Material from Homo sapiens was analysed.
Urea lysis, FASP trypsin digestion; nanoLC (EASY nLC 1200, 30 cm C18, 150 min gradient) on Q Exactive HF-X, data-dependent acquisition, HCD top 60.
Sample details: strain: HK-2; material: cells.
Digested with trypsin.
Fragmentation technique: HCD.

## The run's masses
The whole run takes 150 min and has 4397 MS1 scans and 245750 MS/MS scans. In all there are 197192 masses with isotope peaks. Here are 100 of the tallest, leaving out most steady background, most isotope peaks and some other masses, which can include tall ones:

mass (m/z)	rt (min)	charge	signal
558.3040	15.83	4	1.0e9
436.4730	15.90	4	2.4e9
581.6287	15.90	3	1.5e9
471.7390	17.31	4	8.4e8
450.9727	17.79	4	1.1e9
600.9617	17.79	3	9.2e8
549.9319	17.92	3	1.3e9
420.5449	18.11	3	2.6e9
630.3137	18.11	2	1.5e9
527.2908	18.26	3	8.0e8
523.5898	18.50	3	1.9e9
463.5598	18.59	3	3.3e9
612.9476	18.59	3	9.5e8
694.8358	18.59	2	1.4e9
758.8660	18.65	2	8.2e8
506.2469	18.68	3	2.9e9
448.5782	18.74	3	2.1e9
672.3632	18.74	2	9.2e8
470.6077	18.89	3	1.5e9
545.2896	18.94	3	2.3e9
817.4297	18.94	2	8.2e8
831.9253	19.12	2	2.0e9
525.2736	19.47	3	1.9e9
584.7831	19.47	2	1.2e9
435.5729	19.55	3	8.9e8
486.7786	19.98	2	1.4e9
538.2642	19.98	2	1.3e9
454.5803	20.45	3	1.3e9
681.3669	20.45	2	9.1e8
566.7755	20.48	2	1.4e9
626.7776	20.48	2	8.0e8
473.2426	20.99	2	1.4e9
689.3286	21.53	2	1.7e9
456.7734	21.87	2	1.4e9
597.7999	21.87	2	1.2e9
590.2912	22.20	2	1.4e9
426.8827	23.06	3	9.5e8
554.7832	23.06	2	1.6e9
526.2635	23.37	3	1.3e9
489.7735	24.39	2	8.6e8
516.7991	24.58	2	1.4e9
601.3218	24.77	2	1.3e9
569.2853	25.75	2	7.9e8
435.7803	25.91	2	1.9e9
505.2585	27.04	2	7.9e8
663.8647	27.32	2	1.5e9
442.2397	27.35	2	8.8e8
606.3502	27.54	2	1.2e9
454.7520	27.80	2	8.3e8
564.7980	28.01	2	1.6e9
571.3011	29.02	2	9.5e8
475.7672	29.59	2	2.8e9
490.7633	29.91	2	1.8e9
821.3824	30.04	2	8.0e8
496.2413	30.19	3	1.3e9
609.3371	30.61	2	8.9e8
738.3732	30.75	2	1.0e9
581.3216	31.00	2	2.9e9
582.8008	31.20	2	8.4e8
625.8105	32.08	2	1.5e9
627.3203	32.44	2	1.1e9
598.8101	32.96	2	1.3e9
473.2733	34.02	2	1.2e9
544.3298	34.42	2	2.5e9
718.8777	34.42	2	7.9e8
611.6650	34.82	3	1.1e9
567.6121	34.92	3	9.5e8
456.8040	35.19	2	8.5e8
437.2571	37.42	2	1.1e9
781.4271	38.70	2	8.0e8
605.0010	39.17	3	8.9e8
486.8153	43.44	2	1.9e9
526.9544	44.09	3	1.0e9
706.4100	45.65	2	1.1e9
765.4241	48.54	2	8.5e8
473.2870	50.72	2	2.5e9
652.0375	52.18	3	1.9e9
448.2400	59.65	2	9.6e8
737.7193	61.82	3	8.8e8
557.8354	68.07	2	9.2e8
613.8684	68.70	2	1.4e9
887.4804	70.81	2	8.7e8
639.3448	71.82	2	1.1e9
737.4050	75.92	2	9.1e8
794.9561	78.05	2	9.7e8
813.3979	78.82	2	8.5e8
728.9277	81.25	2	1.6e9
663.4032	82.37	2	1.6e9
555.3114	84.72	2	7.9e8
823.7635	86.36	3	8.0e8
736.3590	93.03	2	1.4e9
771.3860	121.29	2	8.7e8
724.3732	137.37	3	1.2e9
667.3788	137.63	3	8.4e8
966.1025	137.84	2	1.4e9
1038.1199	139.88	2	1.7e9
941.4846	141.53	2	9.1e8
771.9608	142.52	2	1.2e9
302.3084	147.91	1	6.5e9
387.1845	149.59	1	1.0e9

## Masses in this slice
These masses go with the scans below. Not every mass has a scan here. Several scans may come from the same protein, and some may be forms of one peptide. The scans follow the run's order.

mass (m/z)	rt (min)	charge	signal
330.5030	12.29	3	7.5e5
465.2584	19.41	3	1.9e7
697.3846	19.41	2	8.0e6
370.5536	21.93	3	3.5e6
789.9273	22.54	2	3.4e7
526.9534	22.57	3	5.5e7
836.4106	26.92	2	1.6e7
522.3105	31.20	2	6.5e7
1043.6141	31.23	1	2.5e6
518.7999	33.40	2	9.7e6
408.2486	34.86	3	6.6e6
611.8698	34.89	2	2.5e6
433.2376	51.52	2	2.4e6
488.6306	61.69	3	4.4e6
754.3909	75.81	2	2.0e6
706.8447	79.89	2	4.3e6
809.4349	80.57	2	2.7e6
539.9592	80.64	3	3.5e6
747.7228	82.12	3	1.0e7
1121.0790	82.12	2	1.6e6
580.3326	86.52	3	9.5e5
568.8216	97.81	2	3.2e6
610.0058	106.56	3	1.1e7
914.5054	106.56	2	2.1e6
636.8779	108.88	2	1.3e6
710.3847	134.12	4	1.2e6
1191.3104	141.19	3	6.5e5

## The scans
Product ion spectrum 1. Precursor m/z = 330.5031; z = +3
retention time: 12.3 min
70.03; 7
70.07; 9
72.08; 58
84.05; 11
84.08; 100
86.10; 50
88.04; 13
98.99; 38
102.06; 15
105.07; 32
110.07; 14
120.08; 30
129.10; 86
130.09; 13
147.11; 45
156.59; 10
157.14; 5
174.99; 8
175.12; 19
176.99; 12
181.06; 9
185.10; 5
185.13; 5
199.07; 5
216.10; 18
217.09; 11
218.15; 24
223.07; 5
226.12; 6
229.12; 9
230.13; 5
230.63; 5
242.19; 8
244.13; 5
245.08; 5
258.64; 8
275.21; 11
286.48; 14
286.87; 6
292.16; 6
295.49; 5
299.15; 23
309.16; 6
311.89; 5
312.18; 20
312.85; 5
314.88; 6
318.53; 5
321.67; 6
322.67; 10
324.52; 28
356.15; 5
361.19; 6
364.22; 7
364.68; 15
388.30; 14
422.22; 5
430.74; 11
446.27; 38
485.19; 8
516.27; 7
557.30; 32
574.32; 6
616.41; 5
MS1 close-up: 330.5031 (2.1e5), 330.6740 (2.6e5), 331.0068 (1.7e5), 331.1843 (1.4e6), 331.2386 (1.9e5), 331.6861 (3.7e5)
Possible identities:
1. DKETGFHR: 75%
2. something else: 25%
Assignments: imm(E-H2O) = 84.05, imm(K-NH3) = 84.08, a(1) = 88.04, imm(E) = 102.06, imm(H) = 110.07, imm(F) = 120.08, y(2)++ = 156.59, y(1) = 175.12, b(2)-H2O = 226.12, y(3)++ = 230.13, b(2) = 244.13, y(4)++ = 258.64, y(7)+++ = 292.16, y(5)++ = 309.16, y(2) = 312.18, b(3)-NH3 = 356.15, y(6)-H2O++ = 364.68, y(4) = 516.27

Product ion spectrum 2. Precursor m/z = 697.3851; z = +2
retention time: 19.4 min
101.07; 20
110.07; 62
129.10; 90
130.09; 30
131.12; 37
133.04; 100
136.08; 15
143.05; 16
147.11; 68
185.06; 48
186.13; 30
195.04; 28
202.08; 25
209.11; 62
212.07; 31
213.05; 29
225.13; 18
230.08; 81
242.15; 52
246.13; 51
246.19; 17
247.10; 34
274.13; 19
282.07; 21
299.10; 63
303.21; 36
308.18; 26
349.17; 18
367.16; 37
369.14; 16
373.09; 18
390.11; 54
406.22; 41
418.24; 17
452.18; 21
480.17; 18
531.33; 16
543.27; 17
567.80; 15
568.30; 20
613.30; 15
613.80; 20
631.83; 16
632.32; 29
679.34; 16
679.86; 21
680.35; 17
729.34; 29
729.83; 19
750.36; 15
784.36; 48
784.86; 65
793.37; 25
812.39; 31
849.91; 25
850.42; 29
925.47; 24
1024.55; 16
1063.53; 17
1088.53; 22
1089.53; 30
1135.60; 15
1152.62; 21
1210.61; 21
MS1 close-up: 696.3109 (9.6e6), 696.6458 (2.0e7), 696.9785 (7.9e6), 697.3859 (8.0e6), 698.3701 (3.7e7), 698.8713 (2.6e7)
Possible identities:
1. LQQENHIIDGVK: 99%
Assignments: imm(Q) = 101.07, imm(H) = 110.07, y(1)-H2O = 129.10, y(1)-NH3 = 130.09, y(1) = 147.11, b(2)-NH3 = 225.13, b(2) = 242.15, y(2) = 246.19, y(3) = 303.21, y(4) = 418.24, y(5) = 531.33, y(10)-H2O++ = 567.80, y(10)-NH3++ = 568.30, b(5) = 613.30, y(11)-H2O++ = 631.83, y(11)-NH3++ = 632.32, b(6) = 750.36, y(9) = 1024.55, y(10)-NH3 = 1135.60, y(10) = 1152.62

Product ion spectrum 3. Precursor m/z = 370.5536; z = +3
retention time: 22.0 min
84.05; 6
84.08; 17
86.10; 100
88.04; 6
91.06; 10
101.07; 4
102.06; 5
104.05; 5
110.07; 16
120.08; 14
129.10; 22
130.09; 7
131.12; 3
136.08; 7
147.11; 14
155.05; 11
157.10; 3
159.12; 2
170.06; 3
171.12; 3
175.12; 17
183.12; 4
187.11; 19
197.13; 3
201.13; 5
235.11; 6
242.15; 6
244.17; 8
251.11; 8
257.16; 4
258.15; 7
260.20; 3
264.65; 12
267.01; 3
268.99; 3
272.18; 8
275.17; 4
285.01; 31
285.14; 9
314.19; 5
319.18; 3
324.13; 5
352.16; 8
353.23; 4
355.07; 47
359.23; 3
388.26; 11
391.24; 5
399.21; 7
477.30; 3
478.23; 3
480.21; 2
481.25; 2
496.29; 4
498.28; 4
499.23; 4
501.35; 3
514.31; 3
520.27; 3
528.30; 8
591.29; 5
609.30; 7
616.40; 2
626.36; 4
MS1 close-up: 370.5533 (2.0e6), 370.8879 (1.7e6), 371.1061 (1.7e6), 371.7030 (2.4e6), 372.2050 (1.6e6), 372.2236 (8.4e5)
Possible identities:
1. GEHLTAILQK: 80%
2. something else: 20%
Assignments: imm(E-H2O) = 84.05, imm(K-NH3) = 84.08, imm(L/I) = 86.10, imm(Q) = 101.07, imm(E) = 102.06, imm(H) = 110.07, y(1)-H2O = 129.10, y(1)-NH3 = 130.09, y(1) = 147.11, y(2)-NH3 = 258.15, y(2) = 275.17, b(3) = 324.13, y(3) = 388.26, internal EHLT = 481.25, y(4) = 501.35, b(6)-H2O = 591.29, b(6) = 609.30

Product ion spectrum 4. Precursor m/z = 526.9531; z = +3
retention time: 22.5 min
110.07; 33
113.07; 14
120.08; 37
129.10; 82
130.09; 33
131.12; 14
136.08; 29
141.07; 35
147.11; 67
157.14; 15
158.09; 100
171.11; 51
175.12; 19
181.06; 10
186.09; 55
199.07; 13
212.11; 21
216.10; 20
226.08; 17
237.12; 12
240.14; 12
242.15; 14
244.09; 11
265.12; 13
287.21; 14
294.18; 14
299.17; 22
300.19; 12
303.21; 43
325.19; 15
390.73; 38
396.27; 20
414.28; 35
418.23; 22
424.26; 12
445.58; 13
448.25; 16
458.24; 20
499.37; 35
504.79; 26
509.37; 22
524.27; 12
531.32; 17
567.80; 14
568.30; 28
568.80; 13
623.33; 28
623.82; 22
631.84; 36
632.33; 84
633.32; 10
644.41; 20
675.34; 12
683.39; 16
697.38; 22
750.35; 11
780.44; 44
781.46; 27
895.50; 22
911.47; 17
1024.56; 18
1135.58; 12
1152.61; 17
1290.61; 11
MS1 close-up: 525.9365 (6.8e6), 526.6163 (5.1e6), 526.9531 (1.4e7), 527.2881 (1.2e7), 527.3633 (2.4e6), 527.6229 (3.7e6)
Relative to scan 2, this peptide measures about 185.08 Da heavier. The peaks in common include that scan's y(1), y(3), y(4), y(5), y(9) and y(10).
Possible identities:
1. NALQQENHIIDGVK: 99%
Assignments: imm(H) = 110.07, y(1)-H2O = 129.10, y(1)-NH3 = 130.09, y(1) = 147.11, a(2) = 158.09, b(2) = 186.09, internal EN-H2O = 226.08, internal LQ = 242.15, internal EN = 244.09, b(3) = 299.17, y(3) = 303.21, y(4) = 418.23, y(8)++ = 448.25, y(5) = 531.32, y(10)-H2O++ = 567.80, y(10)-NH3++ = 568.30, y(11)-H2O++ = 631.84, y(11)-NH3++ = 632.33, y(6) = 644.41, y(12)++ = 697.38, y(7) = 781.46, y(8) = 895.50, y(9) = 1024.56, y(10)-NH3 = 1135.58, y(10) = 1152.61

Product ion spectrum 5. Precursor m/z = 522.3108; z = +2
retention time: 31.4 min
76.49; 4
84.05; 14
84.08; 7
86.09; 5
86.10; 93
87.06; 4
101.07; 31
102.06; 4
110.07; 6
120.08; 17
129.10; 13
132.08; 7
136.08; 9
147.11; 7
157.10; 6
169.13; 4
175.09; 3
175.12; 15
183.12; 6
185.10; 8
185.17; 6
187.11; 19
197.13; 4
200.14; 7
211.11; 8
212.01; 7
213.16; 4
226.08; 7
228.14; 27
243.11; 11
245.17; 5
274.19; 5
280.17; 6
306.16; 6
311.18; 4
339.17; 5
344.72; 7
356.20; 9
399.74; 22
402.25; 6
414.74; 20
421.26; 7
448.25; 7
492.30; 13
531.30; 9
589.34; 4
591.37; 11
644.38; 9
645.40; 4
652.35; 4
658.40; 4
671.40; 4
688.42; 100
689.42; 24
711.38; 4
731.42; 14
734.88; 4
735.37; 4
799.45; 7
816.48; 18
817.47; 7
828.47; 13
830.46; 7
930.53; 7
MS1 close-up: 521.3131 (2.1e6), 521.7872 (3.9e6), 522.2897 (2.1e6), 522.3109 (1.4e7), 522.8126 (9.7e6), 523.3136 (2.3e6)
Possible identities:
1. INQPVAFVR: 99%
Assignments: imm(Q-NH3) = 84.05, imm(L/I) = 86.10, imm(N) = 87.06, imm(Q) = 101.07, imm(F) = 120.08, internal PV-CO = 169.13, y(1) = 175.12, internal PV = 197.13, a(2) = 200.14, b(2)-NH3 = 211.11, b(2) = 228.14, y(2) = 274.19, b(3)-NH3 = 339.17, y(6)++ = 344.72, b(3) = 356.20, y(3) = 421.26, y(4) = 492.30, y(5) = 591.37, y(6)-NH3 = 671.40, y(6) = 688.42, y(7)-NH3 = 799.45, y(7) = 816.48, y(8) = 930.53

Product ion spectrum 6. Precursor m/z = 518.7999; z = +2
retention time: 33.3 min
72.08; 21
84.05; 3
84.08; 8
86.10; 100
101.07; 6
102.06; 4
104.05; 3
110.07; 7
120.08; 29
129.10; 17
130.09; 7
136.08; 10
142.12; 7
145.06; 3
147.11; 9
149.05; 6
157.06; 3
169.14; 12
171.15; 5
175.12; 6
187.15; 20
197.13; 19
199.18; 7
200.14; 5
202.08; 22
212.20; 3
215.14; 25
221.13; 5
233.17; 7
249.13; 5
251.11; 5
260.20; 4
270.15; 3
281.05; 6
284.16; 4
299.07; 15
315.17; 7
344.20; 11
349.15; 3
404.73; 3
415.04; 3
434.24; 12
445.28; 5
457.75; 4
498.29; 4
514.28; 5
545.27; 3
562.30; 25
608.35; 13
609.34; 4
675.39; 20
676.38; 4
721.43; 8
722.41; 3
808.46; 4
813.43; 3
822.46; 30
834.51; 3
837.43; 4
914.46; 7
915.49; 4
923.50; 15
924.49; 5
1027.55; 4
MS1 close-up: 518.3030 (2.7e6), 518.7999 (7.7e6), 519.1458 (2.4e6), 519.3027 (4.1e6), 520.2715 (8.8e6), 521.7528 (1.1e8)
Possible identities:
1. ITFLQSATR: 99%
Assignments: imm(Q-NH3) = 84.05, imm(L/I) = 86.10, imm(Q) = 101.07, imm(F) = 120.08, y(1) = 175.12, a(2) = 187.15, b(2)-H2O = 197.13, b(2) = 215.14, internal TF-CO = 221.13, internal TF = 249.13, b(3)-H2O = 344.20, y(4) = 434.24, y(5)-NH3 = 545.27, y(5) = 562.30, y(6) = 675.39, y(7) = 822.46, y(8) = 923.50

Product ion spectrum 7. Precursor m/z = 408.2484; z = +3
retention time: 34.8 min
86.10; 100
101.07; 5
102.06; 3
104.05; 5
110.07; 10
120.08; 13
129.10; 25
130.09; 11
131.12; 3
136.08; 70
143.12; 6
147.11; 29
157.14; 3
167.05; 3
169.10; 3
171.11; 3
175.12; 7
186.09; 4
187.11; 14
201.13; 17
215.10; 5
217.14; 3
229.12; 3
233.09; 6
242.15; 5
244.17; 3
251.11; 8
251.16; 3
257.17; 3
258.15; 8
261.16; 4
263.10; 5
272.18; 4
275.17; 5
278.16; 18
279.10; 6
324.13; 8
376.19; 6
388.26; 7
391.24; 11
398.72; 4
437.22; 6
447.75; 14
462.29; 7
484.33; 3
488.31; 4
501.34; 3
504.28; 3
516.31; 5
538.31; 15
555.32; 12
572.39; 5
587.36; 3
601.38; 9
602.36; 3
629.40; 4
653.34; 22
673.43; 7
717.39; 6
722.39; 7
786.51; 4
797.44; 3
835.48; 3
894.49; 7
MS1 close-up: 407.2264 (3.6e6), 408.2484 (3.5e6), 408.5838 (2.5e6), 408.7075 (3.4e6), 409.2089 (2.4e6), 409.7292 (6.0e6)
Possible identities:
1. LGEHLTAILQK: 99%
Assignments: imm(L/I) = 86.10, imm(Q) = 101.07, imm(E) = 102.06, imm(H) = 110.07, y(1)-H2O = 129.10, y(1)-NH3 = 130.09, a(2) = 143.12, y(1) = 147.11, b(2) = 171.11, y(2)-H2O = 257.17, y(2)-NH3 = 258.15, y(2) = 275.17, internal GEH = 324.13, y(3) = 388.26, b(4) = 437.22, y(8)++ = 462.29, y(4) = 501.34, y(10)++ = 555.32, y(5) = 572.39, y(6) = 673.43, b(7) = 722.39, y(7) = 786.51, b(8) = 835.48

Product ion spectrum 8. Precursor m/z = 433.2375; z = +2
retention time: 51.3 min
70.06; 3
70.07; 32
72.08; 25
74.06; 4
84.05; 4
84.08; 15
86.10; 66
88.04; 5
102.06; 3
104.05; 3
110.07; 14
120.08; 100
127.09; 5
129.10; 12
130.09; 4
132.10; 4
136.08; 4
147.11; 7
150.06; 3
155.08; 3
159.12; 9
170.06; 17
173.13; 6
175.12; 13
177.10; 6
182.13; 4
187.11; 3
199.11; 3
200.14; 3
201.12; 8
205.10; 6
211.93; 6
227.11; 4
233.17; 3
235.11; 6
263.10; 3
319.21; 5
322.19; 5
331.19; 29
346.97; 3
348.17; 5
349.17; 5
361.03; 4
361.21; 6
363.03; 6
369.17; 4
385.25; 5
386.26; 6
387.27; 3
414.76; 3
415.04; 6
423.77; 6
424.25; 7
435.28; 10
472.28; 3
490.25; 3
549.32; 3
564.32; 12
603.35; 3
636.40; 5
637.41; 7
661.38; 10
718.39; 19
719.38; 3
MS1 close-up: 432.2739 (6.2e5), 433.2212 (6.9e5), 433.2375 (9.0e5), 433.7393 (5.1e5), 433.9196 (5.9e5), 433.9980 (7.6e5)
Possible identities:
1. FGPELFR: 99%
Assignments: imm(P) = 70.07, imm(E-H2O) = 84.05, imm(L/I) = 86.10, imm(E) = 102.06, imm(F) = 120.08, internal GP-CO = 127.09, internal GP = 155.08, y(1) = 175.12, a(2) = 177.10, internal PE-CO = 199.11, b(2) = 205.10, internal PE = 227.11, y(2) = 322.19, y(5)++ = 331.19, y(3) = 435.28, y(4) = 564.32, y(5) = 661.38, y(6) = 718.39

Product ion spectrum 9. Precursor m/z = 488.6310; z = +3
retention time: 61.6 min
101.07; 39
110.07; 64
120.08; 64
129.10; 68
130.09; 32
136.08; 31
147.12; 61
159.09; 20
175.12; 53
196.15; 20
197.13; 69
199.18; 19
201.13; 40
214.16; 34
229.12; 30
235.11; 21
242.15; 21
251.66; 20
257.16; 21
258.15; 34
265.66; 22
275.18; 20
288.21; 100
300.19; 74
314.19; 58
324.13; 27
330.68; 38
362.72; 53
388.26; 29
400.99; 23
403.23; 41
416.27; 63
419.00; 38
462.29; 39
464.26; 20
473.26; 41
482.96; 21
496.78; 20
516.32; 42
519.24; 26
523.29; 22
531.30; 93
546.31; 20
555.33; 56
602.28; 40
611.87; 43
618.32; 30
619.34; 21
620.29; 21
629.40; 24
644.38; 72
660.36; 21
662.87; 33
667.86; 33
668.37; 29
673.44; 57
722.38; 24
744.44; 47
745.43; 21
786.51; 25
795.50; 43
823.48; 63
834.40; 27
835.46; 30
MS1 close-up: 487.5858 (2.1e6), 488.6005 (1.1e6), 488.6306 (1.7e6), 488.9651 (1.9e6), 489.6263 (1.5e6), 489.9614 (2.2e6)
Against scan 7, this peptide measures about 241.15 Da heavier. Recurring here: that scan's y(1), y(2), y(3), y(6), y(7), y(8)++ and y(10)++.
Possible identities:
1. QLLGEHLTAILQK: 99%
Assignments: a(1) = 101.07, imm(H) = 110.07, y(1)-H2O = 129.10, y(1)-NH3 = 130.09, y(1) = 147.12, a(2) = 214.16, b(2) = 242.15, y(2)-H2O = 257.16, y(2)-NH3 = 258.15, y(2) = 275.18, internal GEH = 324.13, b(6)-H2O++ = 330.68, y(3) = 388.26, y(8)++ = 462.29, prec-NH3+++ = 482.96, b(5)-H2O = 523.29, y(10)-H2O++ = 546.31, y(10)++ = 555.33, y(11)++ = 611.87, b(6)-H2O = 660.36, y(6) = 673.44, y(7) = 786.51

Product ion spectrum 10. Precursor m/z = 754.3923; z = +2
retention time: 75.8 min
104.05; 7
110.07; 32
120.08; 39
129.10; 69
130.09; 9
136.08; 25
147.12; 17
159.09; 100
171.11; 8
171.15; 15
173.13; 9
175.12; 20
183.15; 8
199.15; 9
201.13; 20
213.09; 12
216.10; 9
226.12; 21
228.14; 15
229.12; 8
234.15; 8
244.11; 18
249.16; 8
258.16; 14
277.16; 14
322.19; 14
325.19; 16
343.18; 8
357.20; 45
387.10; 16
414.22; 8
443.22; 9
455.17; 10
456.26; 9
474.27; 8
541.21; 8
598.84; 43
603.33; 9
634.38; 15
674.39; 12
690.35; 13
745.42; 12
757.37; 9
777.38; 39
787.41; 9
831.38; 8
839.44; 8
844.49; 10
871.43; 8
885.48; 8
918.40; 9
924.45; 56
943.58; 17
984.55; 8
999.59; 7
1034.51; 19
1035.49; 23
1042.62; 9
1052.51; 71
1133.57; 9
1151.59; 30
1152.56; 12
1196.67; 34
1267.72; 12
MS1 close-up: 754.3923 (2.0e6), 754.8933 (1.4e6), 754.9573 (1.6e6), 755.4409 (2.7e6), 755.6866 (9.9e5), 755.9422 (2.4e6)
Possible identities:
1. LGWVQFSSEEGLR: 99%
Assignments: imm(F) = 120.08, imm(W) = 159.09, b(2) = 171.11, y(1) = 175.12, internal VQ = 228.14, internal GW = 244.11, internal GWV = 343.18, b(3) = 357.20, internal WVQ = 414.22, b(4) = 456.26, y(4) = 474.27, y(6) = 690.35, y(7) = 777.38, y(8) = 924.45, b(9) = 1034.51, y(9)-NH3 = 1035.49, y(9) = 1052.51, y(10)-H2O = 1133.57, y(10) = 1151.59

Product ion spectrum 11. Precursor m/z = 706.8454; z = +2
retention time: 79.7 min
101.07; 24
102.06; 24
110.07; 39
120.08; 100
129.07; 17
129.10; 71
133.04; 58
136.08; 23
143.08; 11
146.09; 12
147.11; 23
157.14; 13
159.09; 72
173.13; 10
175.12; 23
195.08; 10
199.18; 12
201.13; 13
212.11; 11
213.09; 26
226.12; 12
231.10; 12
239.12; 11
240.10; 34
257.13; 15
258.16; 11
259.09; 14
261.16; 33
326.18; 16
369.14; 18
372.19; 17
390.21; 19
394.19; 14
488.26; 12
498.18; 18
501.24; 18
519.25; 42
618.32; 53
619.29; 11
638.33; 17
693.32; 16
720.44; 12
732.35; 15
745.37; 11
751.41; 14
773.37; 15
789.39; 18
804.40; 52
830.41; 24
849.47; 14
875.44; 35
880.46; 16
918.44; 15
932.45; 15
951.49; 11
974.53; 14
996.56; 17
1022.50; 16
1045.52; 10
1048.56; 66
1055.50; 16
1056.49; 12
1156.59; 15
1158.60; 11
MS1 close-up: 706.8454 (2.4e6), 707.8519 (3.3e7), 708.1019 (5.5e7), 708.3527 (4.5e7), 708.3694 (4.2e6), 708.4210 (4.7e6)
Possible identities:
1. GFC(+57.02)PAELFTNTR: 95%
Assignments: imm(E) = 102.06, imm(F) = 120.08, imm(C(cam)) = 133.04, y(1) = 175.12, y(2)-H2O = 258.16, y(3) = 390.21, y(5) = 638.33, y(6) = 751.41, y(7) = 880.46, y(8) = 951.49, y(9) = 1048.56

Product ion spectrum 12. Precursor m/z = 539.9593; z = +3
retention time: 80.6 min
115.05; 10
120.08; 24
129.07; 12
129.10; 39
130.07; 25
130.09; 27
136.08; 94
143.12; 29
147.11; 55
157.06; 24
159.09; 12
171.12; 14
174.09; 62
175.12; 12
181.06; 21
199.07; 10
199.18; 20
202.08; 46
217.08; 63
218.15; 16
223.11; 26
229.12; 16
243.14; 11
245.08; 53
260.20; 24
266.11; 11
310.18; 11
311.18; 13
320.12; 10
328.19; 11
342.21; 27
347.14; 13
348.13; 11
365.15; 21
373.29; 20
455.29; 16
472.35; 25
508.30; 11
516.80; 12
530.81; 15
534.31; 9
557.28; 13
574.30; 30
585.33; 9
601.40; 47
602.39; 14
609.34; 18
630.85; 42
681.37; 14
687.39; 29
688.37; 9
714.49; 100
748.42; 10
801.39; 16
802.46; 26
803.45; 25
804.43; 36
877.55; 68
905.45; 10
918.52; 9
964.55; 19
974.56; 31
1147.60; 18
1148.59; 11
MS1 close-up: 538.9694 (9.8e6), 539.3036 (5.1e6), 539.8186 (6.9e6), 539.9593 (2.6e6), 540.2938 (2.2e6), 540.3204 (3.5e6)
Possible identities:
1. DEIIDMVKEEVVAK: 99%
Assignments: y(1)-H2O = 129.10, y(1)-NH3 = 130.09, y(1) = 147.11, a(2) = 217.08, y(2) = 218.15, b(2) = 245.08, internal EVV-H2O = 310.18, internal EVV = 328.19, internal IID = 342.21, y(9)++ = 516.80, y(10)++ = 574.30, y(11)++ = 630.85, y(12)++ = 687.39, y(7) = 802.46, y(10) = 1147.60

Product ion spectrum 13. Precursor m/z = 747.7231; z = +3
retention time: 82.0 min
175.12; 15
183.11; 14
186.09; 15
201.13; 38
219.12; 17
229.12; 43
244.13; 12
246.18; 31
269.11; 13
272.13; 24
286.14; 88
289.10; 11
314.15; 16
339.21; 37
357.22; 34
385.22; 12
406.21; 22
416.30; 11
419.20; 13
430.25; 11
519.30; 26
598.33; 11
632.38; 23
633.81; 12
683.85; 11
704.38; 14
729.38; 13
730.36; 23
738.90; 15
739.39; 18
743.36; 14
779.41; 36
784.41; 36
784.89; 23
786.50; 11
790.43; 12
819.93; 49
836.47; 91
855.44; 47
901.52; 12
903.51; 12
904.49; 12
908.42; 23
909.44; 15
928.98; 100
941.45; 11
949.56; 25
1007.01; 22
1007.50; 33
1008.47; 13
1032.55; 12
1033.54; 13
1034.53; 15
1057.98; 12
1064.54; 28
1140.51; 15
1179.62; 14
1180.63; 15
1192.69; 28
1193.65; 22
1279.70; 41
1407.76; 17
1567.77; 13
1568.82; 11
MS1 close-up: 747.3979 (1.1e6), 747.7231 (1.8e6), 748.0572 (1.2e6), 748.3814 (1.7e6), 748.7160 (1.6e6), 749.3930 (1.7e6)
Possible identities:
1. IDGVFAAC(+57.02)QSGSFDKLEAVVK: 99%
Assignments: a(2) = 201.13, b(2) = 229.12, y(2) = 246.18, internal DGV = 272.13, b(3) = 286.14, y(4) = 416.30, internal DGVF = 419.20, y(13)++ = 704.38, y(14)++ = 784.41, y(7) = 786.50, y(15)++ = 819.93, y(16)++ = 855.44, y(17)++ = 928.98, y(19)++ = 1007.01, y(20)++ = 1064.54, y(11) = 1192.69, y(12) = 1279.70, y(13) = 1407.76, y(14) = 1567.77

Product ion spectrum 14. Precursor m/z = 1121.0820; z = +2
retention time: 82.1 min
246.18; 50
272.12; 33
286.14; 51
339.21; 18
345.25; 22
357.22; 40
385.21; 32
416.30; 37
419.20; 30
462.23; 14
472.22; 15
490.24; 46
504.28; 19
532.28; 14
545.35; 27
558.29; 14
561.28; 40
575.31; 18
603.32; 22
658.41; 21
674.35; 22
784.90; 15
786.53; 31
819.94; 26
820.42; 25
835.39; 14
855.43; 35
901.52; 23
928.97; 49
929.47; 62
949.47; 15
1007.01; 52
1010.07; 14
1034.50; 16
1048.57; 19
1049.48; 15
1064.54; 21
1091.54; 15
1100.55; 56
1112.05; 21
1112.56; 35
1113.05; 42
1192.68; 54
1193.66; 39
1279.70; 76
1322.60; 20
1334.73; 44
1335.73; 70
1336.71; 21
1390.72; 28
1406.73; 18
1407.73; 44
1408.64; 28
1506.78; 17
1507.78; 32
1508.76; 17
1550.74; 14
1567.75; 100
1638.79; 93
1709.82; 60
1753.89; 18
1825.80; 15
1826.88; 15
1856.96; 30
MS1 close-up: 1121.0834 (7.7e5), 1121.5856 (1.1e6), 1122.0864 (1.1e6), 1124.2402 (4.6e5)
Same neutral mass as scan 13, at another charge and at about the same time. Recurring here: scan 13's y(2), y(11), y(12), y(14), y(16)++, y(17)++, y(19)++ and y(20)++.
Possible identities:
1. IDGVFAAC(+57.02)QSGSFDKLEAVVK: 99%
Assignments: y(2) = 246.18, internal DGV = 272.12, b(3) = 286.14, y(3) = 345.25, b(4) = 385.21, internal DGVF = 419.20, b(5) = 532.28, b(6) = 603.32, y(6) = 658.41, b(7) = 674.35, y(16)++ = 855.43, y(8) = 901.52, y(17)++ = 928.97, y(17)++ 13C = 929.47, y(19)++ = 1007.01, b(10) = 1049.48, y(20)++ = 1064.54, prec-H2O++ = 1112.05, prec-NH3++ = 1112.56, y(11) = 1192.68, y(12) = 1279.70, b(13)-H2O = 1322.60, y(13)-NH3 = 1390.72, y(13) = 1407.73, y(14)-NH3 = 1550.74, y(14) = 1567.75, y(15) = 1638.79, y(16) = 1709.82

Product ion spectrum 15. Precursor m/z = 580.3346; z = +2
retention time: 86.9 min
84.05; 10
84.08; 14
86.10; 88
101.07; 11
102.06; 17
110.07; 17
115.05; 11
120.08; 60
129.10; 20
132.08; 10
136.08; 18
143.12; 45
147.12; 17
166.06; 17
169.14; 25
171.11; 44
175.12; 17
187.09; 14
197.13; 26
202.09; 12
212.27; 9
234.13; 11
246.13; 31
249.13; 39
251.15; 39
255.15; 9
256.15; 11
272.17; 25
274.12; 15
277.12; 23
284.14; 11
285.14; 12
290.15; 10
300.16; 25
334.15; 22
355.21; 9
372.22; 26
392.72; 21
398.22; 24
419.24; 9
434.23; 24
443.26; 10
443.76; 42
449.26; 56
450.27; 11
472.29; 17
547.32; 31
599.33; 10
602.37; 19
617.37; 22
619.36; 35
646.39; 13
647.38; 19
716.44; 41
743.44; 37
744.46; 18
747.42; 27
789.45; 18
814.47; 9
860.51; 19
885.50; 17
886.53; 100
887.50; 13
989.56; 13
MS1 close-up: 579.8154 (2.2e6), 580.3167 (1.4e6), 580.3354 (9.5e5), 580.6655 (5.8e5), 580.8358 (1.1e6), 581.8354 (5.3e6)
Possible identities:
1. GLELQFSIPR: 99%
Assignments: imm(E-H2O) = 84.05, imm(L/I) = 86.10, imm(Q) = 101.07, imm(E) = 102.06, imm(F) = 120.08, a(2) = 143.12, b(2) = 171.11, y(1) = 175.12, y(2)-NH3 = 255.15, y(2) = 272.17, b(3) = 300.16, y(4) = 472.29, y(5) = 619.36, y(6) = 747.42, y(7) = 860.51, y(8) = 989.56

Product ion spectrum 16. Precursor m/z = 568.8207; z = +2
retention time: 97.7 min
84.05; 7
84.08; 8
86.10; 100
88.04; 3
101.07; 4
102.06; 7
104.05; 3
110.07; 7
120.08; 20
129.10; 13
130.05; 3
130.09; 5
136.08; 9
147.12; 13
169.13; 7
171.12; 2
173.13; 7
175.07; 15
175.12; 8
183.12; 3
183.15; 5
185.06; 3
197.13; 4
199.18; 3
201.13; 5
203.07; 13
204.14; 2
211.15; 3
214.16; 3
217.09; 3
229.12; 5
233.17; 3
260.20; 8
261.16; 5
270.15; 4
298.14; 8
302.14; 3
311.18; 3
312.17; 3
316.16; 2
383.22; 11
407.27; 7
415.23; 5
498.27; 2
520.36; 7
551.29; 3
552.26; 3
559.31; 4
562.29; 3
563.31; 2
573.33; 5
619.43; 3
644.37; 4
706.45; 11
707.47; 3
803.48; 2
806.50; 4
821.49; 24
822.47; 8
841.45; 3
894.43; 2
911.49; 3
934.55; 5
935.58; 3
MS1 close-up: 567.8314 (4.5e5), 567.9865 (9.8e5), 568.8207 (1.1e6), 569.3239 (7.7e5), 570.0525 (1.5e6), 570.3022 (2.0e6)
Possible identities:
1. DSLDSVLFLK: 99%
Assignments: imm(K-NH3) = 84.08, imm(L/I) = 86.10, a(1) = 88.04, imm(F) = 120.08, y(1)-H2O = 129.10, y(1)-NH3 = 130.09, y(1) = 147.12, internal SL-CO = 173.13, a(2) = 175.07, internal SL-H2O = 183.12, b(2)-H2O = 185.06, internal SL = 201.13, b(2) = 203.07, internal LD = 229.12, internal LF-CO = 233.17, y(2) = 260.20, internal LF = 261.16, b(3)-H2O = 298.14, b(3) = 316.16, y(3) = 407.27, internal LDSV = 415.23, y(4) = 520.36, y(5) = 619.43, y(6) = 706.45, y(7)-H2O = 803.48, y(7) = 821.49, y(8) = 934.55

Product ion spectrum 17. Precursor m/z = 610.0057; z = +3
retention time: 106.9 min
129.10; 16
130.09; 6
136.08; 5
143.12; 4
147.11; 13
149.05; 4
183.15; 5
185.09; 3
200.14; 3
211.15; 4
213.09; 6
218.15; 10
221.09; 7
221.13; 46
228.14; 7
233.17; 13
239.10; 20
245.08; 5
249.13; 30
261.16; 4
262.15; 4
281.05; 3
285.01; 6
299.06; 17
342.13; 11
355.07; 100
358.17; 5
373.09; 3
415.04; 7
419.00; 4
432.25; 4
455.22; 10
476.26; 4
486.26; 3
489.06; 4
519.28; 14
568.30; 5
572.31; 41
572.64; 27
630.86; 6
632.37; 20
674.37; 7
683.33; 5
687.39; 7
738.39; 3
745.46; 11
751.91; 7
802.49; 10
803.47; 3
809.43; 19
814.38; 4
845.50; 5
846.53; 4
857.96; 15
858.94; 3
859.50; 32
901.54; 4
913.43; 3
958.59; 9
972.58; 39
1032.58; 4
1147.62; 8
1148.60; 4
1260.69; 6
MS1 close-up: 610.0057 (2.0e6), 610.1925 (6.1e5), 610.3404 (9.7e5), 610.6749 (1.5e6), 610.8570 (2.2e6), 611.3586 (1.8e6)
Relative to scan 12, this peptide measures about 210.14 Da heavier. Shared peaks include that scan's y(1), y(2), y(10), y(11)++ and y(12)++. Moved by the same mass: scan 12's b(2) to 455.22 (b(4) here).
Possible identities:
1. IPDEIIDMVKEEVVAK: 99%
Assignments: y(1)-H2O = 129.10, y(1)-NH3 = 130.09, y(1) = 147.11, a(2) = 183.15, y(2)-H2O = 200.14, b(2) = 211.15, y(2) = 218.15, b(4) = 455.22, b(5) = 568.30, y(15)+++ = 572.31, y(11)++ = 630.86, y(6) = 674.37, y(12)++ = 687.39, y(13)++ = 751.91, y(7) = 802.49, y(14)++ = 809.43, y(15)++ = 857.96, y(8) = 901.54, y(9) = 1032.58, y(10) = 1147.62, y(11) = 1260.69

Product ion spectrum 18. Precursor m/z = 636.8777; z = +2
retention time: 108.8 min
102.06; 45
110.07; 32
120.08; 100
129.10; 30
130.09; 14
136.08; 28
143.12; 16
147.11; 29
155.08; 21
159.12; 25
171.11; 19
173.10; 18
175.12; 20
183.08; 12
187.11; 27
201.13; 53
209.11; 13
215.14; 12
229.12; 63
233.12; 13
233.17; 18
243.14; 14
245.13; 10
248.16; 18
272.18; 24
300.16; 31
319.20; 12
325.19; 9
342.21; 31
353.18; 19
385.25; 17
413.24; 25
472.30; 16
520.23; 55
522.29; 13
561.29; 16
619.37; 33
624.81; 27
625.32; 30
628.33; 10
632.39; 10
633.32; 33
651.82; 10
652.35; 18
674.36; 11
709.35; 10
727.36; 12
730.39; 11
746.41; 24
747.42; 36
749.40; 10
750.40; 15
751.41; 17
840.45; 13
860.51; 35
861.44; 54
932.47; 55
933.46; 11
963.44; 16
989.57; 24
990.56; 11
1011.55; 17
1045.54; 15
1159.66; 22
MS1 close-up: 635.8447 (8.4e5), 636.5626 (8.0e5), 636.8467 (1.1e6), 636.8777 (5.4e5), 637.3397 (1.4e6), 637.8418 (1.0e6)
Relative to scan 15, this peptide measures about 113.09 Da heavier. The peaks in common include scan 15's y(1), y(2), y(4), y(5), y(6), y(7) and y(8). Moved by the same mass: scan 15's b(3) to 413.24 (b(4) here).
Possible identities:
1. IGLELQFSIPR: 98%
Assignments: imm(E) = 102.06, imm(F) = 120.08, a(2) = 143.12, b(2) = 171.11, y(1) = 175.12, y(2) = 272.18, internal GLE = 300.16, y(3) = 385.25, b(4) = 413.24, y(4) = 472.30, y(5) = 619.37, y(6)-NH3 = 730.39, y(6) = 747.42, y(7) = 860.51, y(8) = 989.57, y(10) = 1159.66

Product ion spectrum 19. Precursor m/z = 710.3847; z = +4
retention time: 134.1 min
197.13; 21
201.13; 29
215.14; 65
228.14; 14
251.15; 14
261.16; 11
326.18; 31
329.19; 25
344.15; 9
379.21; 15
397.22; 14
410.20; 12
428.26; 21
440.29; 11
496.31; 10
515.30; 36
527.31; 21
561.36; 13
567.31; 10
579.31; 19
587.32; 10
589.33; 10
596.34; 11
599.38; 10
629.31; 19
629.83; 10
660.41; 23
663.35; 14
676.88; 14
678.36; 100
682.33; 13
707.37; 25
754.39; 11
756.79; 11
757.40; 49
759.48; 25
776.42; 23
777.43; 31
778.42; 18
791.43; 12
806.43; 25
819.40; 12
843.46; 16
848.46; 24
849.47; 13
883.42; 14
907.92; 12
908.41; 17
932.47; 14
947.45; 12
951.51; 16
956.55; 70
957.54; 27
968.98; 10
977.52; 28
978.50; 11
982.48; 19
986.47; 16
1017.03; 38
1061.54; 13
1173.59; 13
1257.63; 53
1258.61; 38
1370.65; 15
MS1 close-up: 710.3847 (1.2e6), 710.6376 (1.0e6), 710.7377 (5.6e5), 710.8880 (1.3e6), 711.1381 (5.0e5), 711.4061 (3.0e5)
Possible identities:
1. KSYSLQVPSDILHLPVELHDFSWK: 90%
Assignments: b(5) = 579.31, y(10)++ = 629.31, y(17)+++ = 678.36, y(5) = 682.33, b(6) = 707.37, y(12)++ = 754.39, b(14)++ = 791.43, b(7) = 806.43, y(7) = 932.47, y(17)++ = 1017.03, y(10) = 1257.63

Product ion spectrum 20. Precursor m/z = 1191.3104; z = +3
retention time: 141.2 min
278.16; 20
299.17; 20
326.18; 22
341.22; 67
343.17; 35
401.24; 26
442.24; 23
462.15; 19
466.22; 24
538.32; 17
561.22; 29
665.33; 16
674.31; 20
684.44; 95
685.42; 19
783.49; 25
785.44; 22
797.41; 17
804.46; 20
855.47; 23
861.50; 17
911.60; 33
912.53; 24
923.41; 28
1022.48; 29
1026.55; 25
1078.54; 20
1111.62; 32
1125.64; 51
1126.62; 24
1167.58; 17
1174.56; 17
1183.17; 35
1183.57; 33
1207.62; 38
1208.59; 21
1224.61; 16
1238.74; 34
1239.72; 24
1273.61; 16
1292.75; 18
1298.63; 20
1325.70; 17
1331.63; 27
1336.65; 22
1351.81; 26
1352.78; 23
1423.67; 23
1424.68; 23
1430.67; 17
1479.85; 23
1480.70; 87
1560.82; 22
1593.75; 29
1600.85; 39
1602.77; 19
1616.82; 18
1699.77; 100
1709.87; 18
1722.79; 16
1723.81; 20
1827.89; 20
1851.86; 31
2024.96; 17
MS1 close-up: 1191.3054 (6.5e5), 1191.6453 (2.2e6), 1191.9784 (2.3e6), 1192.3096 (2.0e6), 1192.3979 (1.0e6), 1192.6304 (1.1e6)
Possible identities:
1. IQVLTDKIDVLLQQIEELGSEGKVEEAQGMMK: 90%
Assignments: y(2) = 278.16, b(3) = 341.22, y(4) = 466.22, b(5)-NH3 = 538.32, y(6) = 665.33, y(15)++ = 797.41, b(14)++ = 804.46, y(8) = 923.41, y(9) = 1022.48, b(10) = 1125.64, y(21)++ = 1167.58, b(21)++ = 1183.17, y(11) = 1207.62, b(11) = 1238.74, y(12) = 1336.65, b(12) = 1351.81, y(13) = 1423.67, y(13) 13C = 1424.68, y(14) = 1480.70, y(15) = 1593.75, y(16) = 1722.79, y(17) = 1851.86

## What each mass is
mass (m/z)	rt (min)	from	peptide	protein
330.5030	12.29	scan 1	DKETGFHR (uncertain)	SLIRP, if the peptide is right
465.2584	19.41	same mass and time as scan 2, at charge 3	LQQENHIIDGVK	SLIRP
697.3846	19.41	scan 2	LQQENHIIDGVK	SLIRP
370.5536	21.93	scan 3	GEHLTAILQK (uncertain)	CUL4B (or a close relative), if the peptide is right
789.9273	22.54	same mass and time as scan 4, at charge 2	NALQQENHIIDGVK	SLIRP
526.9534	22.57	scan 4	NALQQENHIIDGVK	SLIRP
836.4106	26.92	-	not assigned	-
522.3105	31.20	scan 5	INQPVAFVR	SLIRP
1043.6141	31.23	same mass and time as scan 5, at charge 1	INQPVAFVR	SLIRP
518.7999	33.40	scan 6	ITFLQSATR	RFC4
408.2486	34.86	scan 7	LGEHLTAILQK	CUL4B (or a close relative)
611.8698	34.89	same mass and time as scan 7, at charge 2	LGEHLTAILQK	CUL4B (or a close relative)
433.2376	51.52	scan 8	FGPELFR	RFC4
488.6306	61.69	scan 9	QLLGEHLTAILQK	CUL4B (or a close relative)
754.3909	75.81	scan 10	LGWVQFSSEEGLR	SLIRP
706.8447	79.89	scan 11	GFC(+57.02)PAELFTNTR	LUC7L3
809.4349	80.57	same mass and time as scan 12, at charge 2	DEIIDMVKEEVVAK	LSM4
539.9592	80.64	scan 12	DEIIDMVKEEVVAK	LSM4
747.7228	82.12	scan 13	IDGVFAAC(+57.02)QSGSFDKLEAVVK	RFC4
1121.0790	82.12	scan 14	IDGVFAAC(+57.02)QSGSFDKLEAVVK	RFC4
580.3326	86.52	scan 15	GLELQFSIPR	CDCP1
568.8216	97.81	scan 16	DSLDSVLFLK	CUL4B (or a close relative)
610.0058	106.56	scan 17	IPDEIIDMVKEEVVAK	LSM4
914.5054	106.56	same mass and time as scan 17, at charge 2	IPDEIIDMVKEEVVAK	LSM4
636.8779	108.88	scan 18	IGLELQFSIPR	CDCP1
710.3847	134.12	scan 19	KSYSLQVPSDILHLPVELHDFSWK	CDCP1
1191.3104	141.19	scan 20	IQVLTDKIDVLLQQIEELGSEGKVEEAQGMMK	LUC7L3

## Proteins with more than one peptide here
- Scans 2, 4, 5 and 10: 4 peptides of SRA stem-loop-interacting RNA-binding protein, mitochondrial (SLIRP, Q9GZT3). These scans cover residues 16-24 and 62-88 of its 109 residues. Scan 1 may belong here too.
- Scans 6, 8, 13 and 14: 3 peptides of Replication factor C subunit 4 (RFC4, P35249). These scans cover residues 96-102, 242-250 and 274-294 of its 363 residues.
- Scans 7, 9 and 16: 3 peptides of Cullin-4B (CUL4B, Q13620). These scans cover residues 278-287 and 447-459 of its 913 residues. Each could also come from a close relative. Scan 3 may belong here too.
- Scans 11 and 20: 2 peptides of Luc7-like protein 3 (LUC7L3, O95232). These scans cover residues 41-52 and 129-160 of its 432 residues.
- Scans 12 and 17: 2 peptides of U6 snRNA-associated Sm-like protein LSm4 (LSM4, Q9Y4Z0). These scans cover residues 71-86 of its 139 residues.
- Scans 15, 18 and 19: 3 peptides of CUB domain-containing protein 1 (CDCP1, Q9H5V8). These scans cover residues 135-145 and 426-449 of its 836 residues.